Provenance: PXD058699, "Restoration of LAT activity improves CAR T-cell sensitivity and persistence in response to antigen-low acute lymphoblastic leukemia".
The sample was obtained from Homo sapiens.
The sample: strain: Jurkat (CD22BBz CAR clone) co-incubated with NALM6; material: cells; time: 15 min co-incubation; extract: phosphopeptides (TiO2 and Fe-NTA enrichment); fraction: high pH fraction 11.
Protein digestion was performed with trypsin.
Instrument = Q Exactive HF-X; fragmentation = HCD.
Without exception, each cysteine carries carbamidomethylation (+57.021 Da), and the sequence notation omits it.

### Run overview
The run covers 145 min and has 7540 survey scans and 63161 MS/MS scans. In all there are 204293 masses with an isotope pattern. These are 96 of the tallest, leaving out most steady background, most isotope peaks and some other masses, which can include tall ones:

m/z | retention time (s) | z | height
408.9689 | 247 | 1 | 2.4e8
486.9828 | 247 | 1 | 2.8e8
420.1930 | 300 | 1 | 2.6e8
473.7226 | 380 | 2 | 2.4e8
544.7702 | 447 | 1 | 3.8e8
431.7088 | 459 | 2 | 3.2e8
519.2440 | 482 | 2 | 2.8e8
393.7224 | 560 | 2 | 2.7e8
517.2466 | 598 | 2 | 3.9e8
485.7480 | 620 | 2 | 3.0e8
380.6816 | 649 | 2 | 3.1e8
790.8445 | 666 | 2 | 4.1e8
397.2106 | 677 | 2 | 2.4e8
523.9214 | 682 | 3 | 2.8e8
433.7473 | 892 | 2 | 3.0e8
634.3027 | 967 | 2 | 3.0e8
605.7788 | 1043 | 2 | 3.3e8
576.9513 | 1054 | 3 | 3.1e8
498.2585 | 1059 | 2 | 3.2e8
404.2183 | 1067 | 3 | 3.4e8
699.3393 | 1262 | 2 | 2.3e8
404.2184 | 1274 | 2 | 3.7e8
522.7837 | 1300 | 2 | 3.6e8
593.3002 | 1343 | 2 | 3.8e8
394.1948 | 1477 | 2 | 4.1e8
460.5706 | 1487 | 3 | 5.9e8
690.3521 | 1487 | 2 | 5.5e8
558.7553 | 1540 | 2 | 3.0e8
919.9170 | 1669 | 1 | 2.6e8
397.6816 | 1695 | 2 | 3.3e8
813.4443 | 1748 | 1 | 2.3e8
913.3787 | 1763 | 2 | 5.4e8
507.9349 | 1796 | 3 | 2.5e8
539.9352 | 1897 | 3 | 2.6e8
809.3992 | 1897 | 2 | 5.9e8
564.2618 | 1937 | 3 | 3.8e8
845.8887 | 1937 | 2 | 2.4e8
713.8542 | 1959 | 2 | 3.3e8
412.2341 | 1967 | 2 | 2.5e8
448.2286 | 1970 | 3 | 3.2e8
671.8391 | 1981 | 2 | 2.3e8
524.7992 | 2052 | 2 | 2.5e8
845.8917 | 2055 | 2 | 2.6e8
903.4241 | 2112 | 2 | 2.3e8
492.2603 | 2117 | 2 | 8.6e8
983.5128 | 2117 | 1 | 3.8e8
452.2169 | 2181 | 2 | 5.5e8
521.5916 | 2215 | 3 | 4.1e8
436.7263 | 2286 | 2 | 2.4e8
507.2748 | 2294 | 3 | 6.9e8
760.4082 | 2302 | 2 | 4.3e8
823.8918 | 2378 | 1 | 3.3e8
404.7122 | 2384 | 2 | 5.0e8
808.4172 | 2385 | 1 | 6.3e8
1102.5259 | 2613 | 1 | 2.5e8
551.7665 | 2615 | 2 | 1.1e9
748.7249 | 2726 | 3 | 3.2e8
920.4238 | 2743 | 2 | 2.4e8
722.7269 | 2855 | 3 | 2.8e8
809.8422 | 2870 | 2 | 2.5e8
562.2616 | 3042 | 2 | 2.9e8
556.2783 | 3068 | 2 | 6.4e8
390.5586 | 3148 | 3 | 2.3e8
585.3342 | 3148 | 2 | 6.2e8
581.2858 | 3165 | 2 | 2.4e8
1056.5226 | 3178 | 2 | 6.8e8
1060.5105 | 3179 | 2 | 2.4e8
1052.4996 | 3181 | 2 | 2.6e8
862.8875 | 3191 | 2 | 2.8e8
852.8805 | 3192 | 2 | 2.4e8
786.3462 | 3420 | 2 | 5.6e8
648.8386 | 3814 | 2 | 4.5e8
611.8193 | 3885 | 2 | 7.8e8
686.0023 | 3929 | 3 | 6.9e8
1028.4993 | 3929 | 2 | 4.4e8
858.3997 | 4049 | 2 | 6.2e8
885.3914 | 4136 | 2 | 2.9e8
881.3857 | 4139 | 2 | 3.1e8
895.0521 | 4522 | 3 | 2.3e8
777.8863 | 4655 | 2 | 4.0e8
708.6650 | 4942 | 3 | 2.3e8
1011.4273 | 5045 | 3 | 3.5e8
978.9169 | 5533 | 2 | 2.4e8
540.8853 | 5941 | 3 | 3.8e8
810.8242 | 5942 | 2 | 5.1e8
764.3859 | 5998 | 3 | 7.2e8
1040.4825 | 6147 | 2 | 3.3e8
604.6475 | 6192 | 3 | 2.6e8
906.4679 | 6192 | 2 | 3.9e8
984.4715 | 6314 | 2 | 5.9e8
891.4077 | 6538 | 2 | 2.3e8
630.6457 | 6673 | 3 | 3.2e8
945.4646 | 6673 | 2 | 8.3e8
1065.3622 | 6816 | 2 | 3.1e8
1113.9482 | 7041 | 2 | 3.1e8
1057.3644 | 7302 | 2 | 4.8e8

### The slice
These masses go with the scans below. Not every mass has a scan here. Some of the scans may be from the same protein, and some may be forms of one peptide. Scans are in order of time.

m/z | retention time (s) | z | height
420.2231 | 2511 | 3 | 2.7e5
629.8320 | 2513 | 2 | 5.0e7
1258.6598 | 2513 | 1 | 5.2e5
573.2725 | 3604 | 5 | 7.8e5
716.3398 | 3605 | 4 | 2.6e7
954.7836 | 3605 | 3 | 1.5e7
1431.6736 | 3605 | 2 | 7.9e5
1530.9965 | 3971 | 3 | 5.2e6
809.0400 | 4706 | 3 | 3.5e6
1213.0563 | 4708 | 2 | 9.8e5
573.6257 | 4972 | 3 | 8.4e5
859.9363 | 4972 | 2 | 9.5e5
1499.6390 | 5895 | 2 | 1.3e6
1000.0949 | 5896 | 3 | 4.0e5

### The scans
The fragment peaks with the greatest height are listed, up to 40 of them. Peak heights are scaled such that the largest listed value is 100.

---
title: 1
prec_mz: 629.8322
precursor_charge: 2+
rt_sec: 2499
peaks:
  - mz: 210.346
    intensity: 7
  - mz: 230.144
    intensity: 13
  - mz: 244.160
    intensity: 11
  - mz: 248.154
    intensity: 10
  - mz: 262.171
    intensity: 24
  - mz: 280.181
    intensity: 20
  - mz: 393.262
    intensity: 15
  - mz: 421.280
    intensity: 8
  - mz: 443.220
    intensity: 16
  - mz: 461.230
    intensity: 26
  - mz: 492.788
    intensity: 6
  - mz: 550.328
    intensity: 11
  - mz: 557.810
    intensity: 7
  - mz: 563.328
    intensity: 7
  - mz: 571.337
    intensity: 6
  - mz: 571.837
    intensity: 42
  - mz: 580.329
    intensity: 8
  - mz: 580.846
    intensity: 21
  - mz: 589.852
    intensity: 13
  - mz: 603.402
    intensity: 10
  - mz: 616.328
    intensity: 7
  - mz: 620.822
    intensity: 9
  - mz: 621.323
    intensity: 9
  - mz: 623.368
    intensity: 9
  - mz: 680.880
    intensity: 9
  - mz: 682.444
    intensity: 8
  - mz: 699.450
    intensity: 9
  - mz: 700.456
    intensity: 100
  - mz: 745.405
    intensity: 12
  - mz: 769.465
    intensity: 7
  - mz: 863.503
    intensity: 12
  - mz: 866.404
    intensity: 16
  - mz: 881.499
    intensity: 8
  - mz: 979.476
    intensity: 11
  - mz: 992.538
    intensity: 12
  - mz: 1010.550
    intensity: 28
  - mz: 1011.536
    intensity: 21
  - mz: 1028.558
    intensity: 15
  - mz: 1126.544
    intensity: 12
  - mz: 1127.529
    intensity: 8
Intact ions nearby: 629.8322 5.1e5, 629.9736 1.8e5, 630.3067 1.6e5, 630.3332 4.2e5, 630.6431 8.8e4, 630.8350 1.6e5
Candidate peptides:
#1 K[Label:2H(4)]DGSS[Phospho]PPLLEK[Label:2H(4)] 90%
#2 K[Label:2H(4)]DGS[Phospho]SPPLLEK[Label:2H(4)] 5%
Explained peaks for the first candidate: y2 = 280.181 | y3 = 393.262 | y5 = 603.402 | y6 = 700.456 | y10 = 1126.544 | b2 = 248.154 | b8 = 866.404 | b9 = 979.476 | y2-18 = 262.171 | y6-18 = 682.444 | y7-98 = 769.465 | y10-98 = 1028.558 | b2-18 = 230.144 | b5-98 = 461.230 | b9-98 = 881.499 | b10-98 = 1010.550 | parent-98(2+) = 580.846 | parent-18(2+) = 620.822 | parent-17(2+) = 621.323 | internal PPLL = 421.280

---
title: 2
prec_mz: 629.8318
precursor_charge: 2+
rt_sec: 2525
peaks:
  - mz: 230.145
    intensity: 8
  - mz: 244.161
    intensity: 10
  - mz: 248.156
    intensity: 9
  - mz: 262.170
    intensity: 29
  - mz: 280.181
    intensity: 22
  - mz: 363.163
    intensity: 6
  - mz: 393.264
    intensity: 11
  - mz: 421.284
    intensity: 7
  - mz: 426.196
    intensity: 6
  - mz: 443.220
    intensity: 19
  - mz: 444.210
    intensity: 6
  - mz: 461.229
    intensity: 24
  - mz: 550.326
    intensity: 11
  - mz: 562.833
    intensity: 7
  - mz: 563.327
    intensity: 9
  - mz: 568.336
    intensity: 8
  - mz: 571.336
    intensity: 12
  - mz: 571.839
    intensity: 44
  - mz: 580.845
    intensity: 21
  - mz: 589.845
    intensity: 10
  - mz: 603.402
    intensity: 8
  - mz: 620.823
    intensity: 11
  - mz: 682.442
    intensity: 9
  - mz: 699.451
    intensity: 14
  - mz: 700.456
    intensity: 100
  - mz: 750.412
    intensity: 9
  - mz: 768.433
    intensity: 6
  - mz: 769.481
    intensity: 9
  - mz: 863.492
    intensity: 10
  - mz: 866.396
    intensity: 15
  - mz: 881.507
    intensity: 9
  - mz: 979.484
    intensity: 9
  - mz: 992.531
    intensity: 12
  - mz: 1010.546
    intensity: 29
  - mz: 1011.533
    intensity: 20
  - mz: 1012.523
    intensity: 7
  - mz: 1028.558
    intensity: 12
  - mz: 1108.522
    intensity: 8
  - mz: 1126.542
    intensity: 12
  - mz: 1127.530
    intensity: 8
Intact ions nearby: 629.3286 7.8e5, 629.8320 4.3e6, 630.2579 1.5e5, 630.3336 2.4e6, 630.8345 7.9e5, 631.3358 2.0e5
The same precursor as scan 1 and at about the same time. Recurring here: that scan's b2, b8, b9, y2, y3, y5, y6 and y10.
Candidate peptides:
#1 K[Label:2H(4)]DGSS[Phospho]PPLLEK[Label:2H(4)] 90%
#2 K[Label:2H(4)]DGS[Phospho]SPPLLEK[Label:2H(4)] 5%
Explained peaks for the first candidate: y2 = 280.181 | y3 = 393.264 | y5 = 603.402 | y6 = 700.456 | y10 = 1126.542 | b2 = 248.156 | b8 = 866.396 | b9 = 979.484 | b10 = 1108.522 | y2-18 = 262.170 | y6-18 = 682.442 | y7-98 = 769.481 | y10-98 = 1028.558 | b2-18 = 230.145 | b5-98 = 461.229 | b8-98 = 768.433 | b9-98 = 881.507 | b10-98 = 1010.546 | parent-98(2+) = 580.845 | parent-18(2+) = 620.823 | internal PPLL = 421.284 | internal PPLLE = 550.326

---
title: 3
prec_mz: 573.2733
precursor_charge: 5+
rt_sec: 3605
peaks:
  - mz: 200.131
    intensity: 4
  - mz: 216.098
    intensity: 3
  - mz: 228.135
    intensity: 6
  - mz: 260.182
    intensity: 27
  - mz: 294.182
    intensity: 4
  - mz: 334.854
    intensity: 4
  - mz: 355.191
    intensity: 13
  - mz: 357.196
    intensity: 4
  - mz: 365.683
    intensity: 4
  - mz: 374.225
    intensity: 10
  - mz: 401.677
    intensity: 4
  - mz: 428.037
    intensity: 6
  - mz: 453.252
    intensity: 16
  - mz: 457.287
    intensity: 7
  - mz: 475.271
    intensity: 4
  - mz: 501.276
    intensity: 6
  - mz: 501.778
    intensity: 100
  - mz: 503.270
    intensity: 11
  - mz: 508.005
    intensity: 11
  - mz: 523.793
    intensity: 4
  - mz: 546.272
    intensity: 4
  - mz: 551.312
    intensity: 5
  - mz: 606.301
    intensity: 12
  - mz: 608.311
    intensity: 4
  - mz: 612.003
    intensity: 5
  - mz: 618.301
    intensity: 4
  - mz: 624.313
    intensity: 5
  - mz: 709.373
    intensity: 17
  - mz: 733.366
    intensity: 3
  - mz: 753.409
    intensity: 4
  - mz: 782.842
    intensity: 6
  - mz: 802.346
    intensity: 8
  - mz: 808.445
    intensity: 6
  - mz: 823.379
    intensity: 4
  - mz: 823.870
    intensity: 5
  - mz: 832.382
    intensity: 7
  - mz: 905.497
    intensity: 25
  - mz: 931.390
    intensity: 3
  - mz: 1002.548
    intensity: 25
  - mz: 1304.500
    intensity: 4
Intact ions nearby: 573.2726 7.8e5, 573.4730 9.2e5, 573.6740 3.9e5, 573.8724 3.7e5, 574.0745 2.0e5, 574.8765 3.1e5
Candidate peptides:
#1 R[Label:13C(6)]PNEDS[Phospho]DEDEEK[Label:2H(4)]GAVVPPVHDIYR[Label:13C(6)] 99%
Explained peaks: y3 = 457.287 | y5 = 709.373 | y5(2+) = 355.191 | y6 = 808.445 | y7 = 905.497 | y7(2+) = 453.252 | y8 = 1002.548 | y8(2+) = 501.778 | y8(3+) = 334.854 | y9(2+) = 551.312 | y16(3+) = 612.003 | b2 = 260.182 | b3 = 374.225 | b4 = 503.270 | b5 = 618.301 | b3-17 = 357.196 | b7-98 = 802.346 | b7-98(2+) = 401.677 | b8-98 = 931.390 | b11-98 = 1304.500 | b14-98(2+) = 782.842 | b15-98(2+) = 832.382 | a4 = 475.271 | internal GAV = 228.135 | internal VPP = 294.182 | internal PPVHD = 546.272

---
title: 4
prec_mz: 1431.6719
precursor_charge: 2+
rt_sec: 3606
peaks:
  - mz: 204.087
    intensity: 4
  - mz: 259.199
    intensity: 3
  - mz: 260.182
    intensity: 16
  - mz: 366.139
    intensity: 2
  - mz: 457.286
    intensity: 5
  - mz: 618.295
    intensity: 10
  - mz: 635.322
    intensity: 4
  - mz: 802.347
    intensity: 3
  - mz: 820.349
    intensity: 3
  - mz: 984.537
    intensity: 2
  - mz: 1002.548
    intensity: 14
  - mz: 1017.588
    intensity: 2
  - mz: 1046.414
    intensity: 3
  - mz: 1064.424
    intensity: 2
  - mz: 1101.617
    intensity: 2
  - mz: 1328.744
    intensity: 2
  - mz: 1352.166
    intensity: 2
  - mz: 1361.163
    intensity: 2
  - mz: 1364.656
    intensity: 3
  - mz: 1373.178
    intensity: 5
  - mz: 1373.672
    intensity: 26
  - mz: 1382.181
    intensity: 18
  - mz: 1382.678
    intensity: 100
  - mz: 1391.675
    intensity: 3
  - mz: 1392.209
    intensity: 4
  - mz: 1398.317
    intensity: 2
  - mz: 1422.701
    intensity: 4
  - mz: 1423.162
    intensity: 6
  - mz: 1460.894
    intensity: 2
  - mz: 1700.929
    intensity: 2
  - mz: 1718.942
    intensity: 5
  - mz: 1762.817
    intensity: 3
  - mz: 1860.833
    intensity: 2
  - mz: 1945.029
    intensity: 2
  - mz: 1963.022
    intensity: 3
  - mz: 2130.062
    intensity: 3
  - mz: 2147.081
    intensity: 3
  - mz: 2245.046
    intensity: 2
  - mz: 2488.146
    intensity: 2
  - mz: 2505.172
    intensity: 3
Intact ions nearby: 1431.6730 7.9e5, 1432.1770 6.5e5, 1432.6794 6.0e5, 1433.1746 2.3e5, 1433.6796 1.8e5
Same neutral mass as scan 3, in a different charge state and at about the same time. Shared peaks include scan 3's b2, b5, y3 and y8.
Candidate peptides:
#1 R[Label:13C(6)]PNEDS[Phospho]DEDEEK[Label:2H(4)]GAVVPPVHDIYR[Label:13C(6)] 90%
Explained peaks: y3 = 457.286 | y8 = 1002.548 | y9 = 1101.617 | y12 = 1328.744 | y15 = 1718.942 | y17 = 1963.022 | y19 = 2245.046 | b2 = 260.182 | b5 = 618.295 | y8-18 = 984.537 | y15-18 = 1700.929 | y19-98 = 2147.081 | y22-98 = 2505.172 | b7-98 = 802.347 | b9-98 = 1046.414 | b16-98 = 1762.817 | parent-98(2+) = 1382.678 | parent-17(2+) = 1423.162

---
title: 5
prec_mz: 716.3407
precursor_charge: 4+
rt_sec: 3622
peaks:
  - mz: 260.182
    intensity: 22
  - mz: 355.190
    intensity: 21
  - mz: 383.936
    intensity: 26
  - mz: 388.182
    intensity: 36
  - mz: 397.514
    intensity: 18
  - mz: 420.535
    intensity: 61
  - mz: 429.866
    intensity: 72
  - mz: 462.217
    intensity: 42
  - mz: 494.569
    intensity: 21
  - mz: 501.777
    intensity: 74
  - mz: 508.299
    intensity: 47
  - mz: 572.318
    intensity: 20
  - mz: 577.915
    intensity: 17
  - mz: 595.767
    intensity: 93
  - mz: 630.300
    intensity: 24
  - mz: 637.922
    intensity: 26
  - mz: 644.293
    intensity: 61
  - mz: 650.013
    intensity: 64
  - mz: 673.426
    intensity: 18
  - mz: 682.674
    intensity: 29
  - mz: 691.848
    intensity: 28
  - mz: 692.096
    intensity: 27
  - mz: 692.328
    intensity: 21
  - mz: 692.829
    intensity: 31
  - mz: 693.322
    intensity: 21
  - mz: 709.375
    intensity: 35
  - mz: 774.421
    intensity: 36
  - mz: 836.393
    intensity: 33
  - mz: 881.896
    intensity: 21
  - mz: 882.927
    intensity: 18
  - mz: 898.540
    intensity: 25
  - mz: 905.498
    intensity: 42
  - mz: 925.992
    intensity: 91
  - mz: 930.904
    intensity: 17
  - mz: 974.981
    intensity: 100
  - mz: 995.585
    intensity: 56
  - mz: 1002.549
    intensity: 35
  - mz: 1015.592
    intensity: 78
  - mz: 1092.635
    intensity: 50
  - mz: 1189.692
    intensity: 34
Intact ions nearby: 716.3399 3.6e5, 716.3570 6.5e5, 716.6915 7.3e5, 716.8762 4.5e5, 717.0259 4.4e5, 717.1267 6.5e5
The same neutral mass as scan 3, at another charge and at about the same time. The peaks in common include that scan's b2, y5, y5(2+), y7, y8 and y8(2+).
Candidate peptides:
#1 R[Label:13C(6)]PNEDS[Phospho]DEDEEK[Label:2H(4)]GAVVPPVHDIYR[Label:13C(6)] 60%
Explained peaks: y4 = 572.318 | y5 = 709.375 | y5(2+) = 355.190 | y7 = 905.498 | y8 = 1002.549 | y8(2+) = 501.777 | b2 = 260.182 | b16(2+) = 930.904 | parent-98(4+) = 691.848 | parent-98(4+) 13C = 692.096

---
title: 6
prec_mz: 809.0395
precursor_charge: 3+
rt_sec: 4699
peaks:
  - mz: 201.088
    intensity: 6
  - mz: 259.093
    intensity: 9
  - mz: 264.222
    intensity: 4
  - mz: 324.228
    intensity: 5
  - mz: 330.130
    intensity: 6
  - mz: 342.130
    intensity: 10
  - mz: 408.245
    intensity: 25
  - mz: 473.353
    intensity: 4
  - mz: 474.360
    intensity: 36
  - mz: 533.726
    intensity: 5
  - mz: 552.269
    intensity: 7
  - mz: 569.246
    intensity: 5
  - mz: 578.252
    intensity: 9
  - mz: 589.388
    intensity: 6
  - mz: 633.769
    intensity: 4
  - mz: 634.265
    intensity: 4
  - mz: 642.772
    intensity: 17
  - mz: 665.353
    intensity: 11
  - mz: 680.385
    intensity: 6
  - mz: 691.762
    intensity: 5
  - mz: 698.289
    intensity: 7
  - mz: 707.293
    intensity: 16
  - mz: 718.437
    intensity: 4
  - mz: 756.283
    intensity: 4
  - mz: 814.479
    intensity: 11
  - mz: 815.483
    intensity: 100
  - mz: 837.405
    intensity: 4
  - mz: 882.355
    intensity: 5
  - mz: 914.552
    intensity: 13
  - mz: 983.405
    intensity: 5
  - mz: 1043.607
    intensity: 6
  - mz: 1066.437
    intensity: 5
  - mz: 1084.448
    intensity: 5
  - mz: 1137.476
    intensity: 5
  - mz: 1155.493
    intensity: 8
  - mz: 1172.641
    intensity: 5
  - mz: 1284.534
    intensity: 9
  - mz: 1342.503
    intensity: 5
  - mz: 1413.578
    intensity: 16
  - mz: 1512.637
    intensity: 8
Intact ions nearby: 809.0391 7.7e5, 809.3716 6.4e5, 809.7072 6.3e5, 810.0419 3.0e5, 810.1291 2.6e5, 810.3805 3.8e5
Candidate peptides:
#1 VSGDS[Phospho]SHTETTAEEVPEDPLLK[Label:2H(4)] 25%
#2 VSGDSS[Phospho]HTETTAEEVPEDPLLK[Label:2H(4)] 25%
#3 VS[Phospho]GDSSHTETTAEEVPEDPLLK[Label:2H(4)] 20%
#4 VSGDSSHT[Phospho]ETTAEEVPEDPLLK[Label:2H(4)] 10%
Explained peaks for the first candidate: y2 = 264.222 | y4 = 474.360 | y5 = 589.388 | y6 = 718.437 | y7 = 815.483 | y7(2+) = 408.245 | y8 = 914.552 | y9 = 1043.607 | y10 = 1172.641 | b13(2+) = 691.762 | b14(2+) = 756.283 | b9-98 = 882.355 | b10-98 = 983.405 | b11-98 = 1084.448 | b12-98 = 1155.493 | b12-98(2+) = 578.252 | b13-98 = 1284.534 | b13-98(2+) = 642.772 | b14-98 = 1413.578 | b14-98(2+) = 707.293 | b15-98 = 1512.637 | internal AE = 201.088 | internal EE = 259.093 | internal PLL = 324.228 | internal AEE = 330.130 | internal PED = 342.130 | internal PEDPL = 552.269 | internal PEDPLL = 665.353

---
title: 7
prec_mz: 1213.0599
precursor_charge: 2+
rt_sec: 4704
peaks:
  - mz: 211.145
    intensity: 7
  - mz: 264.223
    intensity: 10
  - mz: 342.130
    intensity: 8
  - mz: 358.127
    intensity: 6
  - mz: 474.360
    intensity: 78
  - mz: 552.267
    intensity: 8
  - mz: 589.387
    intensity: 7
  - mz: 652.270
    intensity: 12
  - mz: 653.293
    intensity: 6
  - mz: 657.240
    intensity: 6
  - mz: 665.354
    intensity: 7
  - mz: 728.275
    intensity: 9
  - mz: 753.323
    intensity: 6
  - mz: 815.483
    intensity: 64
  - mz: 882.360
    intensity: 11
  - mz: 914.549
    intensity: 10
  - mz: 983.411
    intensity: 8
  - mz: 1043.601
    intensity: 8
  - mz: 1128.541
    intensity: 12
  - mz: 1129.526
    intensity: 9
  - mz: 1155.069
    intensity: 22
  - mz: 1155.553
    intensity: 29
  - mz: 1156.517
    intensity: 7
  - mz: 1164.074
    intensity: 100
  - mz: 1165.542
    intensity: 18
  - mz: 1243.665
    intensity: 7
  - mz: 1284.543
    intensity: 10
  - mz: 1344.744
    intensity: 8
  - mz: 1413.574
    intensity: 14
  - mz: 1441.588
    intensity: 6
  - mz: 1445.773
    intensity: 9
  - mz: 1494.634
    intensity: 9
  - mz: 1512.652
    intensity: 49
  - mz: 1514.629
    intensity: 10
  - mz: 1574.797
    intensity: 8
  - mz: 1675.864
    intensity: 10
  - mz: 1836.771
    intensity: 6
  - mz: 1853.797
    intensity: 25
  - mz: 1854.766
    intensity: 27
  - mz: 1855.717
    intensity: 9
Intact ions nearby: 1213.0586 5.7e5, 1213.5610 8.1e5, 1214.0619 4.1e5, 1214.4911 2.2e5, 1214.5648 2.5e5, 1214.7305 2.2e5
Candidate peptides:
#1 VSGDSS[Phospho]HTETTAEEVPEDPLLK[Label:2H(4)] 45%
#2 VSGDS[Phospho]SHTETTAEEVPEDPLLK[Label:2H(4)] 35%
#3 VS[Phospho]GDSSHTETTAEEVPEDPLLK[Label:2H(4)] 15%
Explained peaks for the first candidate: y2 = 264.223 | y4 = 474.360 | y5 = 589.387 | y7 = 815.483 | y8 = 914.549 | y9 = 1043.601 | y11 = 1243.665 | y13 = 1445.773 | y14 = 1574.797 | y15 = 1675.864 | b7-98 = 652.270 | b8-98 = 753.323 | b9-98 = 882.360 | b10-98 = 983.411 | b13-98 = 1284.543 | b14-98 = 1413.574 | b15-98 = 1512.652 | parent-98(2+) = 1164.074 | internal PL = 211.145 | internal PED = 342.130 | internal PEDPL = 552.267 | internal PEDPLL = 665.354

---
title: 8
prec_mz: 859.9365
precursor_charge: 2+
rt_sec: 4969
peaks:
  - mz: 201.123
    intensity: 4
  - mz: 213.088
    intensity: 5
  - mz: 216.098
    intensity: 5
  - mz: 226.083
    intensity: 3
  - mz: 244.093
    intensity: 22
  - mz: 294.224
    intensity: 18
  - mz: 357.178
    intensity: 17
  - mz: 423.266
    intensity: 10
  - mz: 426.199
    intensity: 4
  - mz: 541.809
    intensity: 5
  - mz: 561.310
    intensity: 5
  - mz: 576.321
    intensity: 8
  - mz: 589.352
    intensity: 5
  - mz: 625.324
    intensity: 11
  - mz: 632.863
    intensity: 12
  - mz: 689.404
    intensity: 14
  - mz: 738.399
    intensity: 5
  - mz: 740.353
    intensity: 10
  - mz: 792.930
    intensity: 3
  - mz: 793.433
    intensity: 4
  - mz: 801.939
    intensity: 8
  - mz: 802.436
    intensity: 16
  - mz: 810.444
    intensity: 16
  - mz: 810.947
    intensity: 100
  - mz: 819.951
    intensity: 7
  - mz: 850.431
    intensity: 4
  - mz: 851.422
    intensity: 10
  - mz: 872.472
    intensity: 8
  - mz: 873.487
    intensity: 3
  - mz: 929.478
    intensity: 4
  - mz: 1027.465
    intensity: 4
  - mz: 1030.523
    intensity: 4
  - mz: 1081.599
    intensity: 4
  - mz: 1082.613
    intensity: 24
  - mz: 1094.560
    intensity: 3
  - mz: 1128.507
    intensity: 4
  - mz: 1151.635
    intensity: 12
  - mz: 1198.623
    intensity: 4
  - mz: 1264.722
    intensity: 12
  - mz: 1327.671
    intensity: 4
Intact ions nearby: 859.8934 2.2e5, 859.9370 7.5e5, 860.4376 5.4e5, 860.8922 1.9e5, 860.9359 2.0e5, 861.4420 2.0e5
Candidate peptides:
#1 NELLS[Phospho]PLK[Label:2H(4)]DSDEIR[Label:13C(6)] 99%
Explained peaks: y2 = 294.224 | y3 = 423.266 | y5 = 625.324 | y6 = 740.353 | y7 = 872.472 | y9 = 1082.613 | y9(2+) = 541.809 | y12(2+) = 738.399 | b2 = 244.093 | b3 = 357.178 | y10-98 = 1151.635 | y10-98(2+) = 576.321 | y11-98 = 1264.722 | y11-98(2+) = 632.863 | y12-98(2+) = 689.404 | b2-18 = 226.083 | b11-98 = 1198.623 | b12-98 = 1327.671 | a2 = 216.098 | parent-98(2+) = 810.947 | parent-17(2+) = 851.422

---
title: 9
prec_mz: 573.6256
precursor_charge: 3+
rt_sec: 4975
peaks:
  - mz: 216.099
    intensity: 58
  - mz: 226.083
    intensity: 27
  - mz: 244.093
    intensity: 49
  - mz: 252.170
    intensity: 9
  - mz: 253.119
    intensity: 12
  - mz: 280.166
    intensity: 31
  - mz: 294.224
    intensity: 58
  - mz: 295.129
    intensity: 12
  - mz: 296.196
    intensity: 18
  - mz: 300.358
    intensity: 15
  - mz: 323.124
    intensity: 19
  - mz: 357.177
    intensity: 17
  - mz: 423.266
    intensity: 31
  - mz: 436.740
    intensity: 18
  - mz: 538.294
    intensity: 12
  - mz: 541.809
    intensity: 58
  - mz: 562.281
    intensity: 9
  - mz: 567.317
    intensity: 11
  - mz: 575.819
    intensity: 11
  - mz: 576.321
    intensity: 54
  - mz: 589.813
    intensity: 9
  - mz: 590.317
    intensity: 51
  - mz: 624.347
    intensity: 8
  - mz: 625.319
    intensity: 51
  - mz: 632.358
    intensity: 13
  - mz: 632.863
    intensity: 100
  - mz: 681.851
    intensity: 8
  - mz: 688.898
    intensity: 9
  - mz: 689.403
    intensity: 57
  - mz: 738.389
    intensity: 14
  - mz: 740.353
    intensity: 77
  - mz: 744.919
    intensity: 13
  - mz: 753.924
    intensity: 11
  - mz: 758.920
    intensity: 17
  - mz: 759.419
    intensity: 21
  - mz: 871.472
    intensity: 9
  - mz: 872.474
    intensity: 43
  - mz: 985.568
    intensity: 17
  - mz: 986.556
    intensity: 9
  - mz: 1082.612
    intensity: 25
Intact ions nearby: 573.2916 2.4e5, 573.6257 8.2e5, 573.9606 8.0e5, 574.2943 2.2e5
The same neutral mass as scan 8, at another charge and at about the same time. Recurring here: that scan's b3, y2, y3, y6, y7, y9, y9(2+) and y12(2+).
Candidate peptides:
#1 NELLS[Phospho]PLK[Label:2H(4)]DSDEIR[Label:13C(6)] 99%
Explained peaks: y2 = 294.224 | y3 = 423.266 | y4 = 538.294 | y6 = 740.353 | y7 = 872.474 | y7(2+) = 436.740 | y9 = 1082.612 | y9(2+) = 541.809 | y11(2+) = 681.851 | y12(2+) = 738.389 | b2 = 244.093 | b3 = 357.177 | y10-98(2+) = 576.321 | y11-98(2+) = 632.863 | y12-98(2+) = 689.403 | y13-98(2+) = 753.924 | b2-18 = 226.083 | a2 = 216.099

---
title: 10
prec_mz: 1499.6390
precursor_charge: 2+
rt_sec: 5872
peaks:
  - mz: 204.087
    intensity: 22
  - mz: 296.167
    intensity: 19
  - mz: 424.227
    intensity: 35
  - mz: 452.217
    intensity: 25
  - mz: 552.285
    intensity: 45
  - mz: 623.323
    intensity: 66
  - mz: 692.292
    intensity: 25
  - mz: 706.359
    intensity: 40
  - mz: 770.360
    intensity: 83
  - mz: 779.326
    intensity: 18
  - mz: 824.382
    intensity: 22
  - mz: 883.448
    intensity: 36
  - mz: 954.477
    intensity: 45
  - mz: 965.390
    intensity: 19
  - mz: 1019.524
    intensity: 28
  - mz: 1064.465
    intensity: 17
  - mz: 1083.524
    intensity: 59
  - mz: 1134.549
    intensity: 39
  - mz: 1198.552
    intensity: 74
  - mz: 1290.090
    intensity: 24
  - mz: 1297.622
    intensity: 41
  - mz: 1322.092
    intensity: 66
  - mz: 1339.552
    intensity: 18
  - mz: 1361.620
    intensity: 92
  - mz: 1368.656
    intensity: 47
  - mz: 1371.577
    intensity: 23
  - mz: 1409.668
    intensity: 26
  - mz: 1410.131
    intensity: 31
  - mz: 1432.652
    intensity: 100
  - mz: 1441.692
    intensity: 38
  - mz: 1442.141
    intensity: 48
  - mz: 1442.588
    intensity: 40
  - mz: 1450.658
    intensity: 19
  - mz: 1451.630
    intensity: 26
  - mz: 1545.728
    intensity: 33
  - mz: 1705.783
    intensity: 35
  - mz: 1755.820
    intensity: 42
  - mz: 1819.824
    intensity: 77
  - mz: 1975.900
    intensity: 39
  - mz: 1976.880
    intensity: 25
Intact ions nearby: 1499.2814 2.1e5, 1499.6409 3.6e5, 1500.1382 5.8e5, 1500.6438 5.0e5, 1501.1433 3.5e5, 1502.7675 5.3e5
Candidate peptides:
#1 QEPLGS[Phospho]DSEGVNCLAYDEAIM[Oxidation]AQQDR[Label:13C(6)] 65%
#2 QEPLGSDS[Phospho]EGVNCLAYDEAIM[Oxidation]AQQDR[Label:13C(6)] 30%
Explained peaks for the first candidate: y2 = 296.167 | y3 = 424.227 | y4 = 552.285 | y5 = 623.323 | y6 = 770.360 | y7 = 883.448 | y8 = 954.477 | y9 = 1083.524 | y10 = 1198.552 | y11 = 1361.620 | y12 = 1432.652 | y13 = 1545.728 | y14 = 1705.783 | y15 = 1819.824 | y17 = 1975.900 | y6-64 = 706.359 | y9-64 = 1019.524 | y10-64 = 1134.549 | y11-64 = 1297.622 | y12-64 = 1368.656 | y15-64 = 1755.820 | y24-98(2+) = 1322.092 | parent-98(2+) = 1450.658

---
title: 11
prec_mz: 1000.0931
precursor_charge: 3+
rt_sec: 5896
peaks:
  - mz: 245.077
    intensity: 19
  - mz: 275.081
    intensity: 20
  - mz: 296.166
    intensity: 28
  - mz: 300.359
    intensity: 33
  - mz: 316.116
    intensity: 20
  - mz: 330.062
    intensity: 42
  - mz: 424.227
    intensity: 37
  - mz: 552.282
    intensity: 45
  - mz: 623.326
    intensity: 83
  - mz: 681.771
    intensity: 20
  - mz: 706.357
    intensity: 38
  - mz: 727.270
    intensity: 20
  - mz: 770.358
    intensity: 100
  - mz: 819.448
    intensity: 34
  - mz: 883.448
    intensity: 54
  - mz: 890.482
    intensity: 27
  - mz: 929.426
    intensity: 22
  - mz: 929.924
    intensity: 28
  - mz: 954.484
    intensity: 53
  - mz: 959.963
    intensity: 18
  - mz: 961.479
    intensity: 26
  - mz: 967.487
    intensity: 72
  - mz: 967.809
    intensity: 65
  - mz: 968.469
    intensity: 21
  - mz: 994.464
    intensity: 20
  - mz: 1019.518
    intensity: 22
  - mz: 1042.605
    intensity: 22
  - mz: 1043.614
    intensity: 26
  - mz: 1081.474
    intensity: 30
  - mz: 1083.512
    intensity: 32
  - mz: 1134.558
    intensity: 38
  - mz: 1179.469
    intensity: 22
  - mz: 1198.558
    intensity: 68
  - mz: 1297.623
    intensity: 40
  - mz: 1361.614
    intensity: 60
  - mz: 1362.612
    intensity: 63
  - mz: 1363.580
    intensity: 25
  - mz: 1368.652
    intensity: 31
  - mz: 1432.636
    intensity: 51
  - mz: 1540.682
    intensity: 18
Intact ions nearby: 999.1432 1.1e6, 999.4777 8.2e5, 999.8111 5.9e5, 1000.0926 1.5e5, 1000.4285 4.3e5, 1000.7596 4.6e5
Candidate peptides:
#1 QEPLGS[Phospho]DSEGVNCLAYDEAIM[Oxidation]AQQDR[Label:13C(6)] 50%
#2 QEPLGSDS[Phospho]EGVNCLAYDEAIM[Oxidation]AQQDR[Label:13C(6)] 40%
Explained peaks for the first candidate: y2 = 296.166 | y3 = 424.227 | y4 = 552.282 | y5 = 623.326 | y6 = 770.358 | y7 = 883.448 | y8 = 954.484 | y9 = 1083.512 | y10 = 1198.558 | y11 = 1361.614 | y12 = 1432.636 | b11 = 1179.469 | y6-64 = 706.357 | y7-64 = 819.448 | y8-64 = 890.482 | y10-64 = 1134.558 | y11-64 = 1297.623 | y12-64 = 1368.652 | b11-98 = 1081.474 | internal DE = 245.077 | internal NC = 275.081 | internal DEA = 316.116 | y11 13C = 1362.612

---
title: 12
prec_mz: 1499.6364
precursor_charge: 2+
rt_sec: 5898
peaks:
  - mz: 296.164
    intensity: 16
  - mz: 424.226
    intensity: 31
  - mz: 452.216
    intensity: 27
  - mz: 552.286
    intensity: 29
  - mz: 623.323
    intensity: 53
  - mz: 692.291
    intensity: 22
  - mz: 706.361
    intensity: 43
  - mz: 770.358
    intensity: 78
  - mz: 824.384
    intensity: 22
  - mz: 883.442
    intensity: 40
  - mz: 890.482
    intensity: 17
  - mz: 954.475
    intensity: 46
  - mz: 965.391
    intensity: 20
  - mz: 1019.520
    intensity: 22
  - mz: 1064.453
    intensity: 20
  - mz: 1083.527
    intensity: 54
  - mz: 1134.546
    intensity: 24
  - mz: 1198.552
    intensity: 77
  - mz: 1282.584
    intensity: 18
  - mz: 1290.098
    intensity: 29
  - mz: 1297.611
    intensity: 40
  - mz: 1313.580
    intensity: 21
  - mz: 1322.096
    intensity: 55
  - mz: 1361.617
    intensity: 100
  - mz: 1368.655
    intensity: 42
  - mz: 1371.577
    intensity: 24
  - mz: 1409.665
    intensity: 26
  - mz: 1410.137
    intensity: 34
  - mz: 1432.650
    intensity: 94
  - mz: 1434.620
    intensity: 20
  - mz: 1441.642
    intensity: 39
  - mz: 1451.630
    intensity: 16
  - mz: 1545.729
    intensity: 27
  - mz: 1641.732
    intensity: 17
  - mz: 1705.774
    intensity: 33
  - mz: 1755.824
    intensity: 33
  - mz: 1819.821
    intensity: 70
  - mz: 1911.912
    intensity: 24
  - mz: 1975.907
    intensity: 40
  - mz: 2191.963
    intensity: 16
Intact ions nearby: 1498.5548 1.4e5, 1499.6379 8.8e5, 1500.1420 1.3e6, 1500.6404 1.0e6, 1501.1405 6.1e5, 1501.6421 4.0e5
Candidate peptides:
#1 QEPLGS[Phospho]DSEGVNCLAYDEAIM[Oxidation]AQQDR[Label:13C(6)] 90%
#2 QEPLGSDS[Phospho]EGVNCLAYDEAIM[Oxidation]AQQDR[Label:13C(6)] 10%
Explained peaks for the first candidate: y2 = 296.164 | y3 = 424.226 | y4 = 552.286 | y5 = 623.323 | y6 = 770.358 | y7 = 883.442 | y8 = 954.475 | y9 = 1083.527 | y10 = 1198.552 | y11 = 1361.617 | y12 = 1432.650 | y13 = 1545.729 | y14 = 1705.774 | y15 = 1819.821 | y17 = 1975.907 | y19 = 2191.963 | y6-64 = 706.361 | y8-64 = 890.482 | y9-64 = 1019.520 | y10-64 = 1134.546 | y11-64 = 1297.611 | y12-64 = 1368.655 | y17-64 = 1911.912 | y24-98(2+) = 1322.096

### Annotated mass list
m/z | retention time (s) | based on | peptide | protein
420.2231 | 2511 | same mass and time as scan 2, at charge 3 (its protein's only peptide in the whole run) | K[Label:2H(4)]DGSS[Phospho]PPLLEK[Label:2H(4)] (site uncertain) | BCOR (rests on one peptide)
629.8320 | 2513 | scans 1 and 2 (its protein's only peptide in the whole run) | K[Label:2H(4)]DGSS[Phospho]PPLLEK[Label:2H(4)] (site uncertain) | BCOR (rests on one peptide)
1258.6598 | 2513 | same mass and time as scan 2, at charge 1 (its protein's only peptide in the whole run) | K[Label:2H(4)]DGSS[Phospho]PPLLEK[Label:2H(4)] (site uncertain) | BCOR (rests on one peptide)
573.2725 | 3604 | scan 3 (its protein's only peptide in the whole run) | R[Label:13C(6)]PNEDS[Phospho]DEDEEK[Label:2H(4)]GAVVPPVHDIYR[Label:13C(6)] | CSTF3 (rests on one peptide)
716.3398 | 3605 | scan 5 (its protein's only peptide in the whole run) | R[Label:13C(6)]PNEDS[Phospho]DEDEEK[Label:2H(4)]GAVVPPVHDIYR[Label:13C(6)] (uncertain) | CSTF3, if the peptide is right (rests on one peptide)
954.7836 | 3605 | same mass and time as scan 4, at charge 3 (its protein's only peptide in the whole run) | R[Label:13C(6)]PNEDS[Phospho]DEDEEK[Label:2H(4)]GAVVPPVHDIYR[Label:13C(6)] | CSTF3 (rests on one peptide)
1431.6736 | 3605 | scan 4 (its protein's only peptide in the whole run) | R[Label:13C(6)]PNEDS[Phospho]DEDEEK[Label:2H(4)]GAVVPPVHDIYR[Label:13C(6)] | CSTF3 (rests on one peptide)
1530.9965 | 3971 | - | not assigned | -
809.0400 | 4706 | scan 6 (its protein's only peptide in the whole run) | VSGDS[Phospho]SHTETTAEEVPEDPLLK[Label:2H(4)] (site uncertain) | BCOR (rests on one peptide)
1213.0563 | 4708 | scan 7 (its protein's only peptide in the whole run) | VSGDSS[Phospho]HTETTAEEVPEDPLLK[Label:2H(4)] (site uncertain) | BCOR (rests on one peptide)
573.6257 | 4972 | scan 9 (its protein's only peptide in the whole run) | NELLS[Phospho]PLK[Label:2H(4)]DSDEIR[Label:13C(6)] | AFF3 (rests on one peptide)
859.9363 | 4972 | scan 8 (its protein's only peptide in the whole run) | NELLS[Phospho]PLK[Label:2H(4)]DSDEIR[Label:13C(6)] | AFF3 (rests on one peptide)
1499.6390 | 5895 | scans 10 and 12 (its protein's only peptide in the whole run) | QEPLGS[Phospho]DSEGVNCLAYDEAIM[Oxidation]AQQDR[Label:13C(6)] (site uncertain) | OTUB1 (rests on one peptide)
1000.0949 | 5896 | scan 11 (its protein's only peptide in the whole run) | QEPLGS[Phospho]DSEGVNCLAYDEAIM[Oxidation]AQQDR[Label:13C(6)] (site uncertain) | OTUB1 (rests on one peptide)

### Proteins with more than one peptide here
- Scans 1, 2, 6 and 7: 2 peptides of BCL-6 corepressor (BCOR, Q6W2J9). These scans cover residues 419-429 and 1138-1159 of its 1755 residues.